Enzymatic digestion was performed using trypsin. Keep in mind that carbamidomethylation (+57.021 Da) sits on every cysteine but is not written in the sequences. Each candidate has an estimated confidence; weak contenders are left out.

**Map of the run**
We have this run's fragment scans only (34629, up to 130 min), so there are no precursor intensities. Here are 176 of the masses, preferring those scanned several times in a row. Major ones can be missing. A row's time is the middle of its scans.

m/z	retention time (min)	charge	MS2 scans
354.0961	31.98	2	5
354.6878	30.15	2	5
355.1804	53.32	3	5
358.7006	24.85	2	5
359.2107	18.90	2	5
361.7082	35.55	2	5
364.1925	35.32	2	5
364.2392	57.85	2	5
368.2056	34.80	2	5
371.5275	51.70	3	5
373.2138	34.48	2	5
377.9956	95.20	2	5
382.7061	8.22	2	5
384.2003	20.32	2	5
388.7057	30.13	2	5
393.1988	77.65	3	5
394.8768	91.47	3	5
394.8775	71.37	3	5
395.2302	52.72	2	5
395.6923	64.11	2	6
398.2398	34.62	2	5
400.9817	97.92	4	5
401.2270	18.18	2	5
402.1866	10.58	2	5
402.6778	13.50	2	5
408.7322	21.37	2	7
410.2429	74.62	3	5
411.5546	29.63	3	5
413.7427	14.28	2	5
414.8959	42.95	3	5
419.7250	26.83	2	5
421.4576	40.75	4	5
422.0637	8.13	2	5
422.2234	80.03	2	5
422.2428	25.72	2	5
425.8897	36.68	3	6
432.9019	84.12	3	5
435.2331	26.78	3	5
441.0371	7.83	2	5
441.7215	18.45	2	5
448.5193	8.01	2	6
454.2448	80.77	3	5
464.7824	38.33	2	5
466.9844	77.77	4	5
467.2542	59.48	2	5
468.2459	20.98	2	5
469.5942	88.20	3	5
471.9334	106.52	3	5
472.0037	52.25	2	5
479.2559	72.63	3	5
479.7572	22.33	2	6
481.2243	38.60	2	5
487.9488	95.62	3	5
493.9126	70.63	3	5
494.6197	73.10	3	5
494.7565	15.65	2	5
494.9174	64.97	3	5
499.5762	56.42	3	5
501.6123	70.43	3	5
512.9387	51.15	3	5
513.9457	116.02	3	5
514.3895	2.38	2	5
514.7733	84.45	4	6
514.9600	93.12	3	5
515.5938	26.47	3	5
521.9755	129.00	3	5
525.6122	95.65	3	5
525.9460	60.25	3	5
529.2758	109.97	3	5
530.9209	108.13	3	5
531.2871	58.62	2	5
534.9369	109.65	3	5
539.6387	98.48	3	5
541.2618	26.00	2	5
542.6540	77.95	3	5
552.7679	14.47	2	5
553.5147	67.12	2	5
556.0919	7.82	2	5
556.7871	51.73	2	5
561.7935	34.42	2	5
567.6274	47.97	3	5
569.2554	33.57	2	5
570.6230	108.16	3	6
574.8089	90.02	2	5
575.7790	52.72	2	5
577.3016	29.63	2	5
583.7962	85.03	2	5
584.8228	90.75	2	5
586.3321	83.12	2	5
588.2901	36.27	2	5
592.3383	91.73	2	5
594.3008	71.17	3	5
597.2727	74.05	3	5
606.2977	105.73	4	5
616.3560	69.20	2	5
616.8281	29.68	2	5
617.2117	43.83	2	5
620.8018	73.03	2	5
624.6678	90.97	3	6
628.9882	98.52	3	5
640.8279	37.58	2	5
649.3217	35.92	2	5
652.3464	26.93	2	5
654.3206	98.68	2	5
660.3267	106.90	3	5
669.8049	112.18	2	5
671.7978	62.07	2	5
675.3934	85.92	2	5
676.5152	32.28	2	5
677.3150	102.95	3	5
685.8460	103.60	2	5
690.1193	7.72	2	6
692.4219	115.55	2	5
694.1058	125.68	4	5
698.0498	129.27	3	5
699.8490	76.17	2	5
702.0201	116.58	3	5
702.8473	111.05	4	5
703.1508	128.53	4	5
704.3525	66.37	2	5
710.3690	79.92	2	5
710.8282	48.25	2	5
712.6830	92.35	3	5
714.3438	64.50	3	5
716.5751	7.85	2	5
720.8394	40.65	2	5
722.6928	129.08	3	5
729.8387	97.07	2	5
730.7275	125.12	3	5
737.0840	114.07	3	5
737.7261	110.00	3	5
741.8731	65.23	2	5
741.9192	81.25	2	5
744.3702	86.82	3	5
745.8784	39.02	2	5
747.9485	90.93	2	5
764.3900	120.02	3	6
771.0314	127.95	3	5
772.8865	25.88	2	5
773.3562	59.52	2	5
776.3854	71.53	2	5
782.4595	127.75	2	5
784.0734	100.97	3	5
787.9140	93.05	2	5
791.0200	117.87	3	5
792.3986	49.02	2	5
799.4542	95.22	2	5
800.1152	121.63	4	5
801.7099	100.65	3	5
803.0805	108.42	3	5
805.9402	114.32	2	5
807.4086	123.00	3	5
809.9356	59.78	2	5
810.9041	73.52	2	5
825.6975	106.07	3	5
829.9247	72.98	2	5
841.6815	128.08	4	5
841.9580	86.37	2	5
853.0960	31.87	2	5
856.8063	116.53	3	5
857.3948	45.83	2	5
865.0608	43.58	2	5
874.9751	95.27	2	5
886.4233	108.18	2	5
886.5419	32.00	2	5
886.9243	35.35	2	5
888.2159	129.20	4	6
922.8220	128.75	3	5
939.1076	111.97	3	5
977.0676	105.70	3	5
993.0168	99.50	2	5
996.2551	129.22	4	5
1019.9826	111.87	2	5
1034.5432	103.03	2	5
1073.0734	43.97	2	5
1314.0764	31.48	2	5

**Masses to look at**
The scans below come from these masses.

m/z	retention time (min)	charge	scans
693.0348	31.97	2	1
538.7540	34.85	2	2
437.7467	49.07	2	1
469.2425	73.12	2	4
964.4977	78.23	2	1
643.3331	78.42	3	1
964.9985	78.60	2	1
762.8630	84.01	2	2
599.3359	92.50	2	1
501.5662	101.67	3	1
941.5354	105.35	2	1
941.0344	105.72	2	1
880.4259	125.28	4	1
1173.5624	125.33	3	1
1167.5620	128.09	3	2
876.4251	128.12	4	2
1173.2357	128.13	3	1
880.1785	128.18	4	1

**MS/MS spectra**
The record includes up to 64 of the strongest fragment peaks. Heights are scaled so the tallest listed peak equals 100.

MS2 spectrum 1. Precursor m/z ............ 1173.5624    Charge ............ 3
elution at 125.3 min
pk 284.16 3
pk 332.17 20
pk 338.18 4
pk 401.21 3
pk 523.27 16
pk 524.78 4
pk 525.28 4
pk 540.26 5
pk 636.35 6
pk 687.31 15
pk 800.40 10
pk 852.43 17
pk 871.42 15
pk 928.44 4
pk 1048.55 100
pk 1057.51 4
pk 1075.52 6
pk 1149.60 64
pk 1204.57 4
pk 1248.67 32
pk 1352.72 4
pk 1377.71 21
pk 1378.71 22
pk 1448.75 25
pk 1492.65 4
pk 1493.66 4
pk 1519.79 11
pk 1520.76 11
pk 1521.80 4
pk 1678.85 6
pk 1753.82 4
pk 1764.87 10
What it could be: {"AIM[+15.9949]PEELAGFEQCFLSGTAAEVTPVSEIGQYR isolated at M+2": 0.99}
Peaks accounted for:
mz,ion
338.18,y2
523.27,y4
636.35,y5
852.43,y7
1048.55,y9
524.78,y9²⁺
1149.60,y10
1248.67,y11
1377.71,y12
1448.75,y13
1519.79,y14
1764.87,y17
332.17,b3
687.31,b6
800.40,b7
871.42,b8
928.44,b9
1075.52,b10
1204.57,b11
1492.65,b13
1057.51,b10-H2O
284.16,int(PVS)
401.21,int(AEVT)
525.28,y9²⁺ M+1
1378.71,y12 M+1
1493.66,b13 M+1

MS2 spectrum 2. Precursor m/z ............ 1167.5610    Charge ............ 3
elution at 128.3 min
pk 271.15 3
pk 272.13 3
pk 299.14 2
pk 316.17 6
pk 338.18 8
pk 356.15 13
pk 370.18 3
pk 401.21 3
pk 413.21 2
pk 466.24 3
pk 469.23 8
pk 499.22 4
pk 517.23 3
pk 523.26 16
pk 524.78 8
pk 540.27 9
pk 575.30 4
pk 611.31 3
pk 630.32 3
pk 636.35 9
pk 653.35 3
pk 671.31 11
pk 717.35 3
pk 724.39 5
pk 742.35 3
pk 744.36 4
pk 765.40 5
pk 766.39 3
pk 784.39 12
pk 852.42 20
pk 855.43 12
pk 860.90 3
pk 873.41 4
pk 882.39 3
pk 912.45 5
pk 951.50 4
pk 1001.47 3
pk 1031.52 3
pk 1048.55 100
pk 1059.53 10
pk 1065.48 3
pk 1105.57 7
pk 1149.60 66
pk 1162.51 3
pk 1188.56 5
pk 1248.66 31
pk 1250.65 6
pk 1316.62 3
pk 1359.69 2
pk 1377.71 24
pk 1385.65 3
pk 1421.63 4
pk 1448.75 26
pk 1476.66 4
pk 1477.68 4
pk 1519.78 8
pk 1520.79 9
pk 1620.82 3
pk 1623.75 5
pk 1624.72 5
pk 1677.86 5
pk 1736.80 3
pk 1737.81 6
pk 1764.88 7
What it could be: {"AIMPEELAGFEQCFLSGTAAEVTPVSEIGQYR": 0.99}
Peaks accounted for:
mz,ion
338.18,y2
466.24,y3
523.26,y4
636.35,y5
765.40,y6
852.42,y7
951.50,y8
1048.55,y9
524.78,y9²⁺
1149.60,y10
575.30,y10²⁺
1248.66,y11
1377.71,y12
1448.75,y13
1519.78,y14
1620.82,y15
1677.86,y16
1764.88,y17
316.17,b3
671.31,b6
784.39,b7
855.43,b8
912.45,b9
1059.53,b10
1188.56,b11
1316.62,b12
1476.66,b13
1736.80,b15
1031.52,y9-NH3
1359.69,y12-H2O
766.39,b7-H2O
272.13,int(AAE)
356.15,int(PEE)
401.21,int(AEVT)
413.21,int(PVSE)
469.23,int(PEEL)
540.27,int(PEELA)
1520.79,y14 M+1
1737.81,b15 M+1

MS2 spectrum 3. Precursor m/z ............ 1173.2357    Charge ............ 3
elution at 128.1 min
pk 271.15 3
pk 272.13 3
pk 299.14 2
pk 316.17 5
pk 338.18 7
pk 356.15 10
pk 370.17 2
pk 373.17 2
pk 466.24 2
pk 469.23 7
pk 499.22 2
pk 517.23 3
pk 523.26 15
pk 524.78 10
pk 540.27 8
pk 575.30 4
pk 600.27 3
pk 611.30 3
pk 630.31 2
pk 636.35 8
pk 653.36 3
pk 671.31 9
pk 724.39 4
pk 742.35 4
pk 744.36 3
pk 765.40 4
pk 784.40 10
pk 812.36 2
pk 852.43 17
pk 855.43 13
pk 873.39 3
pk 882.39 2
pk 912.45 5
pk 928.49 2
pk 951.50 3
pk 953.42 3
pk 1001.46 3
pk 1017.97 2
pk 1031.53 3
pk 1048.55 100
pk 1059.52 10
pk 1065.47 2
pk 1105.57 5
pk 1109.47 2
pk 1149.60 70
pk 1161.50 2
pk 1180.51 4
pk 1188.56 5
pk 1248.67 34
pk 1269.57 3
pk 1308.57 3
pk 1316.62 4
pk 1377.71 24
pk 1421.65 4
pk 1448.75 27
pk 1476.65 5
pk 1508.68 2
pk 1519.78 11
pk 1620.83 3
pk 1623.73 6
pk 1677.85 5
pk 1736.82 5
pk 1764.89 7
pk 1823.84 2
What it could be: {"AIM[+15.9949]PEELAGFEQCFLSGTAAEVTPVSEIGQYR isolated at M+1": 0.50, "AIMP[+15.9949]EELAGFEQCFLSGTAAEVTPVSEIGQYR isolated at M+1": 0.40}
The site of the modification is ambiguous.
Fragments explained for the leading candidate:
mz,ion
338.18,y2
466.24,y3
523.26,y4
636.35,y5
765.40,y6
852.43,y7
951.50,y8
1048.55,y9
524.78,y9²⁺
1149.60,y10
575.30,y10²⁺
1248.67,y11
1377.71,y12
1448.75,y13
1519.78,y14
1620.83,y15
1677.85,y16
1764.89,y17
1031.53,y9-NH3
272.13,int(AAE)
356.15,int(PEE)
373.17,int(TAAE)
469.23,int(PEEL)
540.27,int(PEELA)

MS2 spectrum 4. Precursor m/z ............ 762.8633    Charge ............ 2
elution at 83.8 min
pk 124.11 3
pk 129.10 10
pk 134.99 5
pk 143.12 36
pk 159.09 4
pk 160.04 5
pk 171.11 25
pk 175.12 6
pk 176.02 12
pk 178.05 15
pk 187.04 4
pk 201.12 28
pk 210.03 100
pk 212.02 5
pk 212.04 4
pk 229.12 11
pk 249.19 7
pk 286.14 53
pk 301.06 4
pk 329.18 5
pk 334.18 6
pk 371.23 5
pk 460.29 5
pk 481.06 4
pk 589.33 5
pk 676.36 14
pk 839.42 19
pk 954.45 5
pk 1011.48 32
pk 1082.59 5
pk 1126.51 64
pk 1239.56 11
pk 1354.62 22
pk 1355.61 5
What it could be: {"AVDIDGDYSETLAR": 0.99}
Peaks accounted for:
mz,ion
175.12,y1
460.29,y4
589.33,y5
676.36,y6
839.42,y7
954.45,y8
1011.48,y9
1126.51,y10
1354.62,y12
171.11,b2
286.14,b3
143.12,a2
201.12,int(DI-CO)
229.12,int(DI)

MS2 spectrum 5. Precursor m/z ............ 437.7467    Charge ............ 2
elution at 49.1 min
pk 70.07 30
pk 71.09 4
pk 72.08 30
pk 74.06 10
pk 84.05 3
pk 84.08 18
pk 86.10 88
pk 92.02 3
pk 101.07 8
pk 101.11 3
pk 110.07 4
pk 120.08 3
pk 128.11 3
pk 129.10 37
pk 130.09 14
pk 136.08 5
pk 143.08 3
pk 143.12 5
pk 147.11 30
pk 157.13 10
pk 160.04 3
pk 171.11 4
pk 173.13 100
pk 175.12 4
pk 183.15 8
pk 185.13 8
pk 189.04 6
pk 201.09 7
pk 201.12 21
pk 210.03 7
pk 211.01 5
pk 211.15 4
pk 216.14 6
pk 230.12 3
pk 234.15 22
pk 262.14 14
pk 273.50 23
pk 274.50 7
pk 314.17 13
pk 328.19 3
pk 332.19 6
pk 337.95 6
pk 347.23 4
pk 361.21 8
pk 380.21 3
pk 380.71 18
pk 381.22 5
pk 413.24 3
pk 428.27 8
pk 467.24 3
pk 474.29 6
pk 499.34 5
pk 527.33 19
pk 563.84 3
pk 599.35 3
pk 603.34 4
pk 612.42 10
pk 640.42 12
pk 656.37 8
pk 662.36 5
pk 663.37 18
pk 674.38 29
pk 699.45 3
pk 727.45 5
What it could be: {"TVAELVDK": 0.99}
Peaks accounted for:
mz,ion
147.11,y1
262.14,y2
361.21,y3
474.29,y4
603.34,y5
674.38,y6
201.12,b2
129.10,y1-H2O
130.09,y1-NH3
74.06,a1
173.13,a2
143.12,int(VA-CO)
171.11,int(VA)
201.09,int(AE)
314.17,int(AEL)
328.19,int(LVD)
413.24,int(VAEL)
72.08,Imm-V
84.05,Imm-E-H2O
84.08,Imm-K-NH3
86.10,Imm-L/I
101.11,Imm-K

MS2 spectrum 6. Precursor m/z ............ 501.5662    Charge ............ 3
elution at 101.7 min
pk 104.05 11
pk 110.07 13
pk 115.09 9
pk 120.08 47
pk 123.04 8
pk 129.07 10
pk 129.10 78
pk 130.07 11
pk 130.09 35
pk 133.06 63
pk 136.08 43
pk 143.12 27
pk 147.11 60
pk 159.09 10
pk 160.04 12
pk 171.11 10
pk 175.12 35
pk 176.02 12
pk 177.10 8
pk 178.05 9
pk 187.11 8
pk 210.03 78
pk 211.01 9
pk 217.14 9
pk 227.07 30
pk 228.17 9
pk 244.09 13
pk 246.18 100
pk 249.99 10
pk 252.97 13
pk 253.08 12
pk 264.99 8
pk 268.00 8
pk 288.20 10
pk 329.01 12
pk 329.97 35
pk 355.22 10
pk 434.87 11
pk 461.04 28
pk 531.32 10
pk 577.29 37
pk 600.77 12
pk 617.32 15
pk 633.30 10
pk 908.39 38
What it could be: no confident match

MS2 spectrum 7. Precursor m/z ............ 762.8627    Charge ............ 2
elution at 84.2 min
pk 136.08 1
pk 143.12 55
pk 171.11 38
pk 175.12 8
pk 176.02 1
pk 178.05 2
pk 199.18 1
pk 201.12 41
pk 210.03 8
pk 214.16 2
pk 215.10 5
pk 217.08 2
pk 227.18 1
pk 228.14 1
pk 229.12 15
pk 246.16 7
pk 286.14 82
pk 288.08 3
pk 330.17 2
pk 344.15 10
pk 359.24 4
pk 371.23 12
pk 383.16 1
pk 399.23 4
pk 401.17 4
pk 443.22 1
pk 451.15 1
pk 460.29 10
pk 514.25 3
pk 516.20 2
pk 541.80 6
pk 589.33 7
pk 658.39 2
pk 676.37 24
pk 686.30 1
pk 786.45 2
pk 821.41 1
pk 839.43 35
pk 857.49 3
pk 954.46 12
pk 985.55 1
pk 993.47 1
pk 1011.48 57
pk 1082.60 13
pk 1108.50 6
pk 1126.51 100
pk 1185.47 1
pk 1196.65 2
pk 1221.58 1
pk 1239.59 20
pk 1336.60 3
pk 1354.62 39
Same precursor as scan 4 and at about the same time. The peaks in common include that scan's y4, y5, y6, y7, y8, y9, y10 and y12.
What it could be: {"AVDIDGDYSETLAR": 0.99}
Peaks accounted for:
mz,ion
175.12,y1
246.16,y2
359.24,y3
460.29,y4
589.33,y5
676.37,y6
839.43,y7
954.46,y8
1011.48,y9
1126.51,y10
1239.59,y11
1354.62,y12
171.11,b2
286.14,b3
399.23,b4
514.25,b5
686.30,b7
993.47,y9-H2O
1108.50,y10-H2O
1221.58,y11-H2O
1336.60,y12-H2O
143.12,a2
371.23,a4
201.12,int(DI-CO)
215.10,int(VD)
229.12,int(DI)
288.08,int(DGD)
344.15,int(DID)
401.17,int(DIDG)
443.22,int(VDID)
451.15,int(DGDY)
136.08,Imm-Y
Another precursor seems to contribute: TDINPQAQLQELR [z=2] - b2 217.08, b3 330.17, y5 658.39, y6 786.45, y7 857.49, y8 985.55, y9 1082.60, y10 1196.65

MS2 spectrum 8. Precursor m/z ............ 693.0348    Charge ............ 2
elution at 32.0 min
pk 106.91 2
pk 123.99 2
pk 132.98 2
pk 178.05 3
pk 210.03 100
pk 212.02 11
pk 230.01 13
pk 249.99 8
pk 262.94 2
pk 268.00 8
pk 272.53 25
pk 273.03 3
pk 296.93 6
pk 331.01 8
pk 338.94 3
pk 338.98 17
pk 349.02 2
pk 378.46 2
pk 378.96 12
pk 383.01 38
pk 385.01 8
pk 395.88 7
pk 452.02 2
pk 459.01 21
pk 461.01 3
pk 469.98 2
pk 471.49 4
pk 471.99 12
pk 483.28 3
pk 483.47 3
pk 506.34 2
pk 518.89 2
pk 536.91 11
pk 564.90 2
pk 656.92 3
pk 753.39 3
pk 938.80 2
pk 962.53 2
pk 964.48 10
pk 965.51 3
What it could be: unidentified

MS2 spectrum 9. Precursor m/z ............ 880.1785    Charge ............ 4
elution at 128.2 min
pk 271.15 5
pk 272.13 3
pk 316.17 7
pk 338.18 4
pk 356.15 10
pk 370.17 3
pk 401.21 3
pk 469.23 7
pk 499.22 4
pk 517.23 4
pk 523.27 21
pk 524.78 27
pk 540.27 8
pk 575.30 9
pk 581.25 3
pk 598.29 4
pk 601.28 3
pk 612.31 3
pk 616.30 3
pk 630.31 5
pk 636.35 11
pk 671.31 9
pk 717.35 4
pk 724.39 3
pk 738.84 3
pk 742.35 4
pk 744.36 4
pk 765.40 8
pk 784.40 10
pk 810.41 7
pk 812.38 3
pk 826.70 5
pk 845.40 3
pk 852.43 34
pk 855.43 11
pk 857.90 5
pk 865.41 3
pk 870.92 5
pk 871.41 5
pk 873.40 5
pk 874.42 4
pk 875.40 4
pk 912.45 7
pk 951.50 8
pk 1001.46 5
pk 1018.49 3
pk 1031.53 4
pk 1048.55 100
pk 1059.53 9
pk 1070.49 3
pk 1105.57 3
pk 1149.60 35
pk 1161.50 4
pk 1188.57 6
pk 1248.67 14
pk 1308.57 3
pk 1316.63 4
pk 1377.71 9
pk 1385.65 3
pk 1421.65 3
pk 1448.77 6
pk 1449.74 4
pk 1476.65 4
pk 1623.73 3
What it could be: {"AIM[+15.9949]PEELAGFEQCFLSGTAAEVTPVSEIGQYR isolated at M+1": 0.65, "AIMP[+15.9949]EELAGFEQCFLSGTAAEVTPVSEIGQYR isolated at M+1": 0.25}
The site of the modification is ambiguous.
Fragments explained for the leading candidate:
mz,ion
338.18,y2
523.27,y4
636.35,y5
765.40,y6
852.43,y7
951.50,y8
1048.55,y9
524.78,y9²⁺
1149.60,y10
575.30,y10²⁺
1248.67,y11
1377.71,y12
1031.53,y9-NH3
272.13,int(AAE)
356.15,int(PEE)
401.21,int(AEVT)
469.23,int(PEEL)
540.27,int(PEELA)

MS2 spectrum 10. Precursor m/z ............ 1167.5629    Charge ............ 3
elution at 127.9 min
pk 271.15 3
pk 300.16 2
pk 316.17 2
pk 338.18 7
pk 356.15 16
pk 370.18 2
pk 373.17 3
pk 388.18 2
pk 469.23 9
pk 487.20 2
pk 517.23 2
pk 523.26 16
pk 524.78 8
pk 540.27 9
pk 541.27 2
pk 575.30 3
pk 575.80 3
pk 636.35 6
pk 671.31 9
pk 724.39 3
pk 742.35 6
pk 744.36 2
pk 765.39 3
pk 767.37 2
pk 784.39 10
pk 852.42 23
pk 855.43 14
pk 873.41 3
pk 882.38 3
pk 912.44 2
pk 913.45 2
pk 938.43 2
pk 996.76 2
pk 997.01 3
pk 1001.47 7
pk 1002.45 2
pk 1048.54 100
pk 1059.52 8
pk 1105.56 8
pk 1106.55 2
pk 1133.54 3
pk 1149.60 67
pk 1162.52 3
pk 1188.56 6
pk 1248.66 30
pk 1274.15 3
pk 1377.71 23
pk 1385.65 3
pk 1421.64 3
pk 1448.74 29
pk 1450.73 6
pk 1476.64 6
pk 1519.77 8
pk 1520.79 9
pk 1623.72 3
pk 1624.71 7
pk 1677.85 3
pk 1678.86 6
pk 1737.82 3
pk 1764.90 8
The same precursor as scan 2 and at about the same time. The peaks in common include scan 2's y10, y10²⁺, y11, y12, y13, y14, y16 and y17.
What it could be: {"AIMPEELAGFEQCFLSGTAAEVTPVSEIGQYR": 0.99}
Peaks accounted for:
mz,ion
338.18,y2
523.26,y4
636.35,y5
765.39,y6
852.42,y7
1048.54,y9
524.78,y9²⁺
1149.60,y10
575.30,y10²⁺
1248.66,y11
1377.71,y12
1448.74,y13
1519.77,y14
1677.85,y16
1764.90,y17
316.17,b3
671.31,b6
784.39,b7
855.43,b8
912.44,b9
1059.52,b10
1188.56,b11
1476.64,b13
1623.72,b14
300.16,int(AEV)
356.15,int(PEE)
373.17,int(TAAE)
469.23,int(PEEL)
540.27,int(PEELA)
575.80,y10²⁺ M+1
913.45,b9 M+1
1520.79,y14 M+1

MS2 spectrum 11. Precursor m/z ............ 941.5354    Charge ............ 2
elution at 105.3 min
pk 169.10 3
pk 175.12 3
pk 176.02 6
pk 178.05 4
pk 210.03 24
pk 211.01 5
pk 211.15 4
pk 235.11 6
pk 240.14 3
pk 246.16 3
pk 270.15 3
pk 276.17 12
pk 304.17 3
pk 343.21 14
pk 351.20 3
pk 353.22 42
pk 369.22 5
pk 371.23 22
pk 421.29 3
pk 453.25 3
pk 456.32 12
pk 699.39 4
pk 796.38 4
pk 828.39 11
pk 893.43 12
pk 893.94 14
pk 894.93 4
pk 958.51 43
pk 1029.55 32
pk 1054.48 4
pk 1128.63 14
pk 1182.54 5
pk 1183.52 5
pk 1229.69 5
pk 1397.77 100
What it could be: {"LGISLPATVAPAANYVPAR isolated at M+1": 0.99}
Peaks accounted for:
mz,ion
175.12,y1
246.16,y2
343.21,y3
958.51,y9
1029.55,y10
1128.63,y11
1229.69,y12
1397.77,y14
699.39,y14²⁺
371.23,b4
353.22,b4-H2O
169.10,int(PA)
211.15,int(LP)
240.14,int(APA)
270.15,int(PAT)
369.22,int(SLPA)

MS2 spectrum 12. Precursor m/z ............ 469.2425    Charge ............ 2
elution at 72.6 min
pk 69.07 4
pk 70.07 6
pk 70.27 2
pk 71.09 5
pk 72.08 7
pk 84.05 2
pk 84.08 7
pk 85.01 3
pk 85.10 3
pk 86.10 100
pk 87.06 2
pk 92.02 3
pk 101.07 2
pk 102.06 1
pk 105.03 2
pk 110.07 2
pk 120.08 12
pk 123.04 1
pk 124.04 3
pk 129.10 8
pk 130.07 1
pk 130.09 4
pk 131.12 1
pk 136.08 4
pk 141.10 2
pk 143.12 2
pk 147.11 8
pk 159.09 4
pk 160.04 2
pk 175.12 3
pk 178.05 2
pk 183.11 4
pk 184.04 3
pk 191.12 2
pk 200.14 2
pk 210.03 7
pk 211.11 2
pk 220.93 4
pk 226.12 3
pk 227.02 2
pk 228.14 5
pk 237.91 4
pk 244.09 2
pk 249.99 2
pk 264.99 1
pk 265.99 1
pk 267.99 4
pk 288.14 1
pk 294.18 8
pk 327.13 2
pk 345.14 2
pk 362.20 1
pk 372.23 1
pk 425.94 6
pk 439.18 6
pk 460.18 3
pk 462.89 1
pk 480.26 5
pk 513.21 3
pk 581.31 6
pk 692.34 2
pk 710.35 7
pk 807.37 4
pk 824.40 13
What it could be: {"INETWFK": 0.99}
Peaks accounted for:
mz,ion
147.11,y1
294.18,y2
480.26,y3
581.31,y4
710.35,y5
824.40,y6
228.14,b2
129.10,y1-H2O
130.09,y1-NH3
692.34,y5-H2O
807.37,y6-NH3
211.11,b2-NH3
200.14,a2
244.09,int(NE)
288.14,int(TW)
327.13,int(NET-H2O)
345.14,int(NET)
84.05,Imm-E-H2O
84.08,Imm-K-NH3
86.10,Imm-L/I
87.06,Imm-N
102.06,Imm-E
120.08,Imm-F
159.09,Imm-W

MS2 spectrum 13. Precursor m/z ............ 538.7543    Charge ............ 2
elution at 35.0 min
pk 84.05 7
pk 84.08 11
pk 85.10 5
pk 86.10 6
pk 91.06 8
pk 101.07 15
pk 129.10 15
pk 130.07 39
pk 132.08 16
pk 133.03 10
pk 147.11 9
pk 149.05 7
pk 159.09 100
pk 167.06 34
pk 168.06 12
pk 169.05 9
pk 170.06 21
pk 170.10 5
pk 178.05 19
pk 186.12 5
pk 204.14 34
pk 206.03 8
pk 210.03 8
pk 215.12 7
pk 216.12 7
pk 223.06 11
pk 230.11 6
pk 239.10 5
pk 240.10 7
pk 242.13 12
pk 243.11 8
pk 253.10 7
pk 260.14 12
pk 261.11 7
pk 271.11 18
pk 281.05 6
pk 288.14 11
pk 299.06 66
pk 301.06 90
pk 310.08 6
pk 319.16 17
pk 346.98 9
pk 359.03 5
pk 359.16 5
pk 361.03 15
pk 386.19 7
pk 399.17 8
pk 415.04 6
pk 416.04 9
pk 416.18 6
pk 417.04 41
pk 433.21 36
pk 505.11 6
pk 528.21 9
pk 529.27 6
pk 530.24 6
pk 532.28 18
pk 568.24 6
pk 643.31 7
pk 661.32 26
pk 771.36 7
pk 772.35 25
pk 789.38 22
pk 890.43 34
What it could be: {"WTQEVNDGK": 0.99}
Peaks accounted for:
mz,ion
147.11,y1
204.14,y2
319.16,y3
433.21,y4
532.28,y5
661.32,y6
789.38,y7
890.43,y8
288.14,b2
129.10,y1-H2O
186.12,y2-H2O
416.18,y4-NH3
643.31,y6-H2O
771.36,y7-H2O
772.35,y7-NH3
386.19,y7-H2O²⁺
399.17,b3-NH3
528.21,b4-NH3
260.14,a2
359.16,int(TQE)
84.05,Imm-E-H2O
84.08,Imm-K-NH3
101.07,Imm-Q
159.09,Imm-W

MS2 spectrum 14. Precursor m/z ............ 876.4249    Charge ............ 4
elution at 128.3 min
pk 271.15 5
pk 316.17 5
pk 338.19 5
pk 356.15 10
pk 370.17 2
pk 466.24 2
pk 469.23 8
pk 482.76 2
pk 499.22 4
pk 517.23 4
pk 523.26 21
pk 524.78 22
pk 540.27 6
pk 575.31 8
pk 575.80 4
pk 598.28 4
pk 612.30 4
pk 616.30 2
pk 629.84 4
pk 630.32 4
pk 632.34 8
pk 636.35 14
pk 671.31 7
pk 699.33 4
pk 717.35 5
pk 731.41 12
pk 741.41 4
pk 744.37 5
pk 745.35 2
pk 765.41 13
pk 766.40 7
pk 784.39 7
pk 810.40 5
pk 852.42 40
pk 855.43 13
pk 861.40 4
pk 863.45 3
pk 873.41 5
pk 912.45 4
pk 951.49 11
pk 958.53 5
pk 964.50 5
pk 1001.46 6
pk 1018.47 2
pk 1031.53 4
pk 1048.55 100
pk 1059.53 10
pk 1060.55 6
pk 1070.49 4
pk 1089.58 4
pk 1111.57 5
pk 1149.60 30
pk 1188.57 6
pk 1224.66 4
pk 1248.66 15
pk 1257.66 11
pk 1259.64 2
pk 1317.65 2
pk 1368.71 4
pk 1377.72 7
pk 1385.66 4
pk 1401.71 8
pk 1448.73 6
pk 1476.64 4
What it could be: {"AIMPEELAGFEQCFLSGTAAEVTPVSEIGQYR isolated at M+2": 0.99}
Peaks accounted for:
mz,ion
338.19,y2
466.24,y3
523.26,y4
636.35,y5
852.42,y7
951.49,y8
1048.55,y9
524.78,y9²⁺
1149.60,y10
575.31,y10²⁺
1248.66,y11
1377.72,y12
1448.73,y13
316.17,b3
671.31,b6
784.39,b7
855.43,b8
912.45,b9
1059.53,b10
1188.57,b11
1476.64,b13
1031.53,y9-NH3
356.15,int(PEE)
469.23,int(PEEL)
540.27,int(PEELA)

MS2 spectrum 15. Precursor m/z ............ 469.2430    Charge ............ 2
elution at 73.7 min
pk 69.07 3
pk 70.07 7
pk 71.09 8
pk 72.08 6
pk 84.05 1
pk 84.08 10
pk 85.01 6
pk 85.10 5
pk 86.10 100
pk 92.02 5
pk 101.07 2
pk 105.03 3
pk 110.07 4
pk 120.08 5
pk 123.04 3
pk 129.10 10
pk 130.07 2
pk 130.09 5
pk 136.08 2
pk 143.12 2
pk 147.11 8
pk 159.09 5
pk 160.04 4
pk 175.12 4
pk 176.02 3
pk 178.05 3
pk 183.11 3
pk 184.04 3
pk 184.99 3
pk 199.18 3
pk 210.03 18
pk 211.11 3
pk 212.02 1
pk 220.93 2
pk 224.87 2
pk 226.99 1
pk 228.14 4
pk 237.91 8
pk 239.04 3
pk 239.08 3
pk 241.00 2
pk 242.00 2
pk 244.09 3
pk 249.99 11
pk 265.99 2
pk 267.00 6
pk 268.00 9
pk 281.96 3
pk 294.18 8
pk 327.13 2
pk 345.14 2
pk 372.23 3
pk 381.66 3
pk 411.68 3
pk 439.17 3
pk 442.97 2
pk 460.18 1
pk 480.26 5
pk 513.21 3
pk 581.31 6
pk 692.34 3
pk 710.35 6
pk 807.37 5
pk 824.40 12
The same precursor as scan 12. Shared peaks include that scan's b2, y1, y2, y3, y4, y5 and y6.
What it could be: {"INETWFK": 0.99}
Peaks accounted for:
mz,ion
147.11,y1
294.18,y2
480.26,y3
581.31,y4
710.35,y5
824.40,y6
228.14,b2
129.10,y1-H2O
130.09,y1-NH3
692.34,y5-H2O
807.37,y6-NH3
211.11,b2-NH3
244.09,int(NE)
327.13,int(NET-H2O)
345.14,int(NET)
84.05,Imm-E-H2O
84.08,Imm-K-NH3
86.10,Imm-L/I
120.08,Imm-F
159.09,Imm-W

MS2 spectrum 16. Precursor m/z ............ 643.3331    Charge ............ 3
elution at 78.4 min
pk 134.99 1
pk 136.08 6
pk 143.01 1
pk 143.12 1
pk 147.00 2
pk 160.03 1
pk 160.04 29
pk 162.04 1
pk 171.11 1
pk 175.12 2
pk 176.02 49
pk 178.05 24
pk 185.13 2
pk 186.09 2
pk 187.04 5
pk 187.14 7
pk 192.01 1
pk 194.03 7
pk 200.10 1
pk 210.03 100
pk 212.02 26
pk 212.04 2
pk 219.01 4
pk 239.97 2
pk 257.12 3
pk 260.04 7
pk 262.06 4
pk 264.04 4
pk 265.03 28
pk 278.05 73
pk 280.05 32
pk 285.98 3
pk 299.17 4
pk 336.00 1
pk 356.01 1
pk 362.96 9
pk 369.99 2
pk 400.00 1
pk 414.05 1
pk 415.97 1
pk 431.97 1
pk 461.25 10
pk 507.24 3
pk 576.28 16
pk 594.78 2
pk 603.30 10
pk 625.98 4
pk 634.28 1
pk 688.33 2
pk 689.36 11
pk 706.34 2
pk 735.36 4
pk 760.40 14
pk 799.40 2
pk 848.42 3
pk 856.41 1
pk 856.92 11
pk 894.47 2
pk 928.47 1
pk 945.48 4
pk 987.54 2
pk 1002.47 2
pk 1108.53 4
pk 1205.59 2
What it could be: {"VAQLNVEGTAGQAIDSGAAR": 0.90}
Peaks accounted for:
mz,ion
175.12,y1
461.25,y5
576.28,y6
689.36,y7
760.40,y8
945.48,y10
171.11,b2
299.17,b3
894.47,b9-H2O
143.12,a2

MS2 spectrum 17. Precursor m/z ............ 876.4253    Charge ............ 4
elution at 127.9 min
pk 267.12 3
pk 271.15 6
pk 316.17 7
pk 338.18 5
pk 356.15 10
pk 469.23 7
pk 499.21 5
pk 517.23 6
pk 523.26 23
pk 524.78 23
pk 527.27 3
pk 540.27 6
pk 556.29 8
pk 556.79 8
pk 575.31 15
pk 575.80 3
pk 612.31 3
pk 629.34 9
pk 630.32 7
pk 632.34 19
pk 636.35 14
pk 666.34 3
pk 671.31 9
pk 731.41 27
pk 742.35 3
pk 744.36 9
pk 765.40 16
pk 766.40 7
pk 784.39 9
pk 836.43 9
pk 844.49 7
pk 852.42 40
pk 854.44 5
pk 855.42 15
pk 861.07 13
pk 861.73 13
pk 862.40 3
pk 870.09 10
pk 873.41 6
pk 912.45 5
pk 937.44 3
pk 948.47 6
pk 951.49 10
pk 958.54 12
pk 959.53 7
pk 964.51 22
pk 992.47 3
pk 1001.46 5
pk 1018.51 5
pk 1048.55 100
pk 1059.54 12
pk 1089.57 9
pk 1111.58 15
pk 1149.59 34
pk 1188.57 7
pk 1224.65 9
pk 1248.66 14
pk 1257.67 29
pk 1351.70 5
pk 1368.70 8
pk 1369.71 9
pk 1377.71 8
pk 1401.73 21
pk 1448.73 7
What it could be: {"AIMPEELAGFEQCFLSGTAAEVTPVSEIGQYR isolated at M+2": 0.98}
Peaks accounted for:
mz,ion
338.18,y2
523.26,y4
636.35,y5
765.40,y6
852.42,y7
951.49,y8
1048.55,y9
524.78,y9²⁺
1149.59,y10
575.31,y10²⁺
1248.66,y11
1377.71,y12
1448.73,y13
316.17,b3
671.31,b6
784.39,b7
855.42,b8
912.45,b9
1059.54,b10
1188.57,b11
356.15,int(PEE)
469.23,int(PEEL)
540.27,int(PEELA)

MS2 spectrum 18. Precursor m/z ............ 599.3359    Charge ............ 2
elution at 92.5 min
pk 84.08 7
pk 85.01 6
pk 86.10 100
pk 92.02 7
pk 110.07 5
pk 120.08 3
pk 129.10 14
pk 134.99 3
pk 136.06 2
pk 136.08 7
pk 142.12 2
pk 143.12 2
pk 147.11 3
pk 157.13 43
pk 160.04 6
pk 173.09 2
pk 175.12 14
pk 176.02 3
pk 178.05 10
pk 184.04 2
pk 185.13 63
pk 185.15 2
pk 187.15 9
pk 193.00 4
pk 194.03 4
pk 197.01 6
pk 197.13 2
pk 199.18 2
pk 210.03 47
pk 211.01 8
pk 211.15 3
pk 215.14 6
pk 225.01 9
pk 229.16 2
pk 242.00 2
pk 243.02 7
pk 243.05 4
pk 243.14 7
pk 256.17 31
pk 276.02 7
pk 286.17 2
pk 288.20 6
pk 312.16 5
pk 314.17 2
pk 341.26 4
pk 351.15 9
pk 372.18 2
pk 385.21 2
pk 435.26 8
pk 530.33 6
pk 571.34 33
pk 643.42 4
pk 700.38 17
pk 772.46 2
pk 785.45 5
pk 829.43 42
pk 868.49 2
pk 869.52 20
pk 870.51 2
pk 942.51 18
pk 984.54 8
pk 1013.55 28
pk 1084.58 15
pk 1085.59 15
What it could be: {"IAAIEEPWIR": 0.99}
Peaks accounted for:
mz,ion
175.12,y1
288.20,y2
571.34,y4
700.38,y5
829.43,y6
942.51,y7
1013.55,y8
1084.58,y9
185.13,b2
256.17,b3
157.13,a2
215.14,int(IE-CO)
243.14,int(IE)
314.17,int(AIE)
372.18,int(IEE)
86.10,Imm-L/I
1085.59,y9 M+1

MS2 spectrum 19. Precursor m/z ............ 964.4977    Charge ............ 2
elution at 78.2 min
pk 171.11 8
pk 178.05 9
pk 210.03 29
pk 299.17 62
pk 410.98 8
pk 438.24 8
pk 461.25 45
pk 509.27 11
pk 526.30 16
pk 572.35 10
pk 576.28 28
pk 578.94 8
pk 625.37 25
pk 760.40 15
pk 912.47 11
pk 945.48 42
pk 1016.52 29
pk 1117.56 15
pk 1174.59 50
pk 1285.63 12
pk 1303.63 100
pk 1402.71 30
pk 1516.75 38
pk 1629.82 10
Same neutral mass as scan 16, in a different charge state and at about the same time. Shared peaks include scan 16's b2, b3, y5, y6, y8 and y10.
What it could be: {"VAQLNVEGTAGQAIDSGAAR": 0.99}
Peaks accounted for:
mz,ion
461.25,y5
576.28,y6
760.40,y8
945.48,y10
1016.52,y11
1117.56,y12
1174.59,y13
1303.63,y14
1402.71,y15
1516.75,y16
1629.82,y17
171.11,b2
299.17,b3
526.30,b5
625.37,b6
912.47,b9
1285.63,y14-H2O
509.27,b5-NH3

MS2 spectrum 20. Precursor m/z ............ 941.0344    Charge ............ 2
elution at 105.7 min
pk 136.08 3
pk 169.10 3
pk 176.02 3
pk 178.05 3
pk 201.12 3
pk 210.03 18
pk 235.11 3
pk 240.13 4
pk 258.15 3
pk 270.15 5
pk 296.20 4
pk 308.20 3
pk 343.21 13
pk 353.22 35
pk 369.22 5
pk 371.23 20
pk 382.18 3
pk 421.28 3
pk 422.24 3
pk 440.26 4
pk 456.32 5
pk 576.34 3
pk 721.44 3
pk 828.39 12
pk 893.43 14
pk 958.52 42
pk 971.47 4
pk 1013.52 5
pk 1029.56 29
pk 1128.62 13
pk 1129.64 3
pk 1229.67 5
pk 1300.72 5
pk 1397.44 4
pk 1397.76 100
What it could be: {"LGISLPATVAPAANYVPAR": 0.90}
Peaks accounted for:
mz,ion
343.21,y3
958.52,y9
1029.56,y10
1128.62,y11
1229.67,y12
1300.72,y13
1397.76,y14
371.23,b4
353.22,b4-H2O
169.10,int(PA)
201.12,int(IS)
258.15,int(GIS)
270.15,int(PAT)
369.22,int(SLPA)
440.26,int(PATVA)
136.08,Imm-Y

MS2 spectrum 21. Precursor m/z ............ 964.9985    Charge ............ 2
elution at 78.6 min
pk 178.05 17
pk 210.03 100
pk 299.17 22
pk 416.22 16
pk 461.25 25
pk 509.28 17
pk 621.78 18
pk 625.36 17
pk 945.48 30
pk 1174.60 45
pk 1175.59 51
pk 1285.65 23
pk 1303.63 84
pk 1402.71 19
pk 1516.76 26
What it could be: {"VAQLNVEGTAGQAIDSGAAR isolated at M+1": 0.90}
Peaks accounted for:
mz,ion
461.25,y5
945.48,y10
1174.60,y13
1303.63,y14
1402.71,y15
1516.76,y16
299.17,b3
625.36,b6
1285.65,y14-H2O
509.28,b5-NH3
1175.59,y13 M+1

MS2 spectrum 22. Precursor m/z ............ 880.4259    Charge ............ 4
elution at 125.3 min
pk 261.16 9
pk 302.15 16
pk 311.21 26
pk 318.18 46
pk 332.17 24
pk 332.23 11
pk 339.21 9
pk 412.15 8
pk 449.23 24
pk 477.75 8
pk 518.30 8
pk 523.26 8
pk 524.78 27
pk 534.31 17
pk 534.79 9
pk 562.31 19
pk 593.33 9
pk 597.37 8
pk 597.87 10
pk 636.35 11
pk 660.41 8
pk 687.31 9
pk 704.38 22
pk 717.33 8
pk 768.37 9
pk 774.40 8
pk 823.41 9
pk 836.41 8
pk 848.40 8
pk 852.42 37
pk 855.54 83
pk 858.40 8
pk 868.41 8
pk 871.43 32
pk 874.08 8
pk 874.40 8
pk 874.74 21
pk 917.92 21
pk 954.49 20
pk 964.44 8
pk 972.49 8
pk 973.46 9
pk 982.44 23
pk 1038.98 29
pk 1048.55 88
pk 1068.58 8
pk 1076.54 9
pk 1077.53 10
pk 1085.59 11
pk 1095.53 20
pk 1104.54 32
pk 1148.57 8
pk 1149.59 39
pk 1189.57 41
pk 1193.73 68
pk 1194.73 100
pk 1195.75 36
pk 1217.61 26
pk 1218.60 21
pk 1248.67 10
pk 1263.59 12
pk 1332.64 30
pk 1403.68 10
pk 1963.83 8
What it could be: {"AIM[+15.9949]PEELAGFEQCFLSGTAAEVTPVSEIGQYR isolated at M+2": 0.90}
Peaks accounted for:
mz,ion
523.26,y4
636.35,y5
852.42,y7
1048.55,y9
524.78,y9²⁺
1149.59,y10
1248.67,y11
332.17,b3
687.31,b6
871.43,b8
1332.64,b12
449.23,y3-NH3
1148.57,y21-NH3²⁺

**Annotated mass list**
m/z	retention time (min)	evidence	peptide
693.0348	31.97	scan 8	not assigned
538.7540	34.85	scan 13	WTQEVNDGK
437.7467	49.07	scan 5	TVAELVDK
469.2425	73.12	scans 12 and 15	INETWFK
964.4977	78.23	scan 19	VAQLNVEGTAGQAIDSGAAR
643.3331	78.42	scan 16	VAQLNVEGTAGQAIDSGAAR
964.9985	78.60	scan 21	VAQLNVEGTAGQAIDSGAAR isolated at M+1
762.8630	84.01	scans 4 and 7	AVDIDGDYSETLAR
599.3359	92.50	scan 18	IAAIEEPWIR
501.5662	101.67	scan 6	not assigned
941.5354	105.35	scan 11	LGISLPATVAPAANYVPAR isolated at M+1
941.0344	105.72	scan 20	LGISLPATVAPAANYVPAR
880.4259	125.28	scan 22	AIM[+15.9949]PEELAGFEQCFLSGTAAEVTPVSEIGQYR isolated at M+2
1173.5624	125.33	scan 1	AIM[+15.9949]PEELAGFEQCFLSGTAAEVTPVSEIGQYR isolated at M+2
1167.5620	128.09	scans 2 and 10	AIMPEELAGFEQCFLSGTAAEVTPVSEIGQYR
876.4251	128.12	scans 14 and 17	AIMPEELAGFEQCFLSGTAAEVTPVSEIGQYR isolated at M+2
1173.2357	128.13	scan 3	AIM[+15.9949]PEELAGFEQCFLSGTAAEVTPVSEIGQYR isolated at M+1 (site uncertain)
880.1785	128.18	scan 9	AIM[+15.9949]PEELAGFEQCFLSGTAAEVTPVSEIGQYR isolated at M+1 (site uncertain)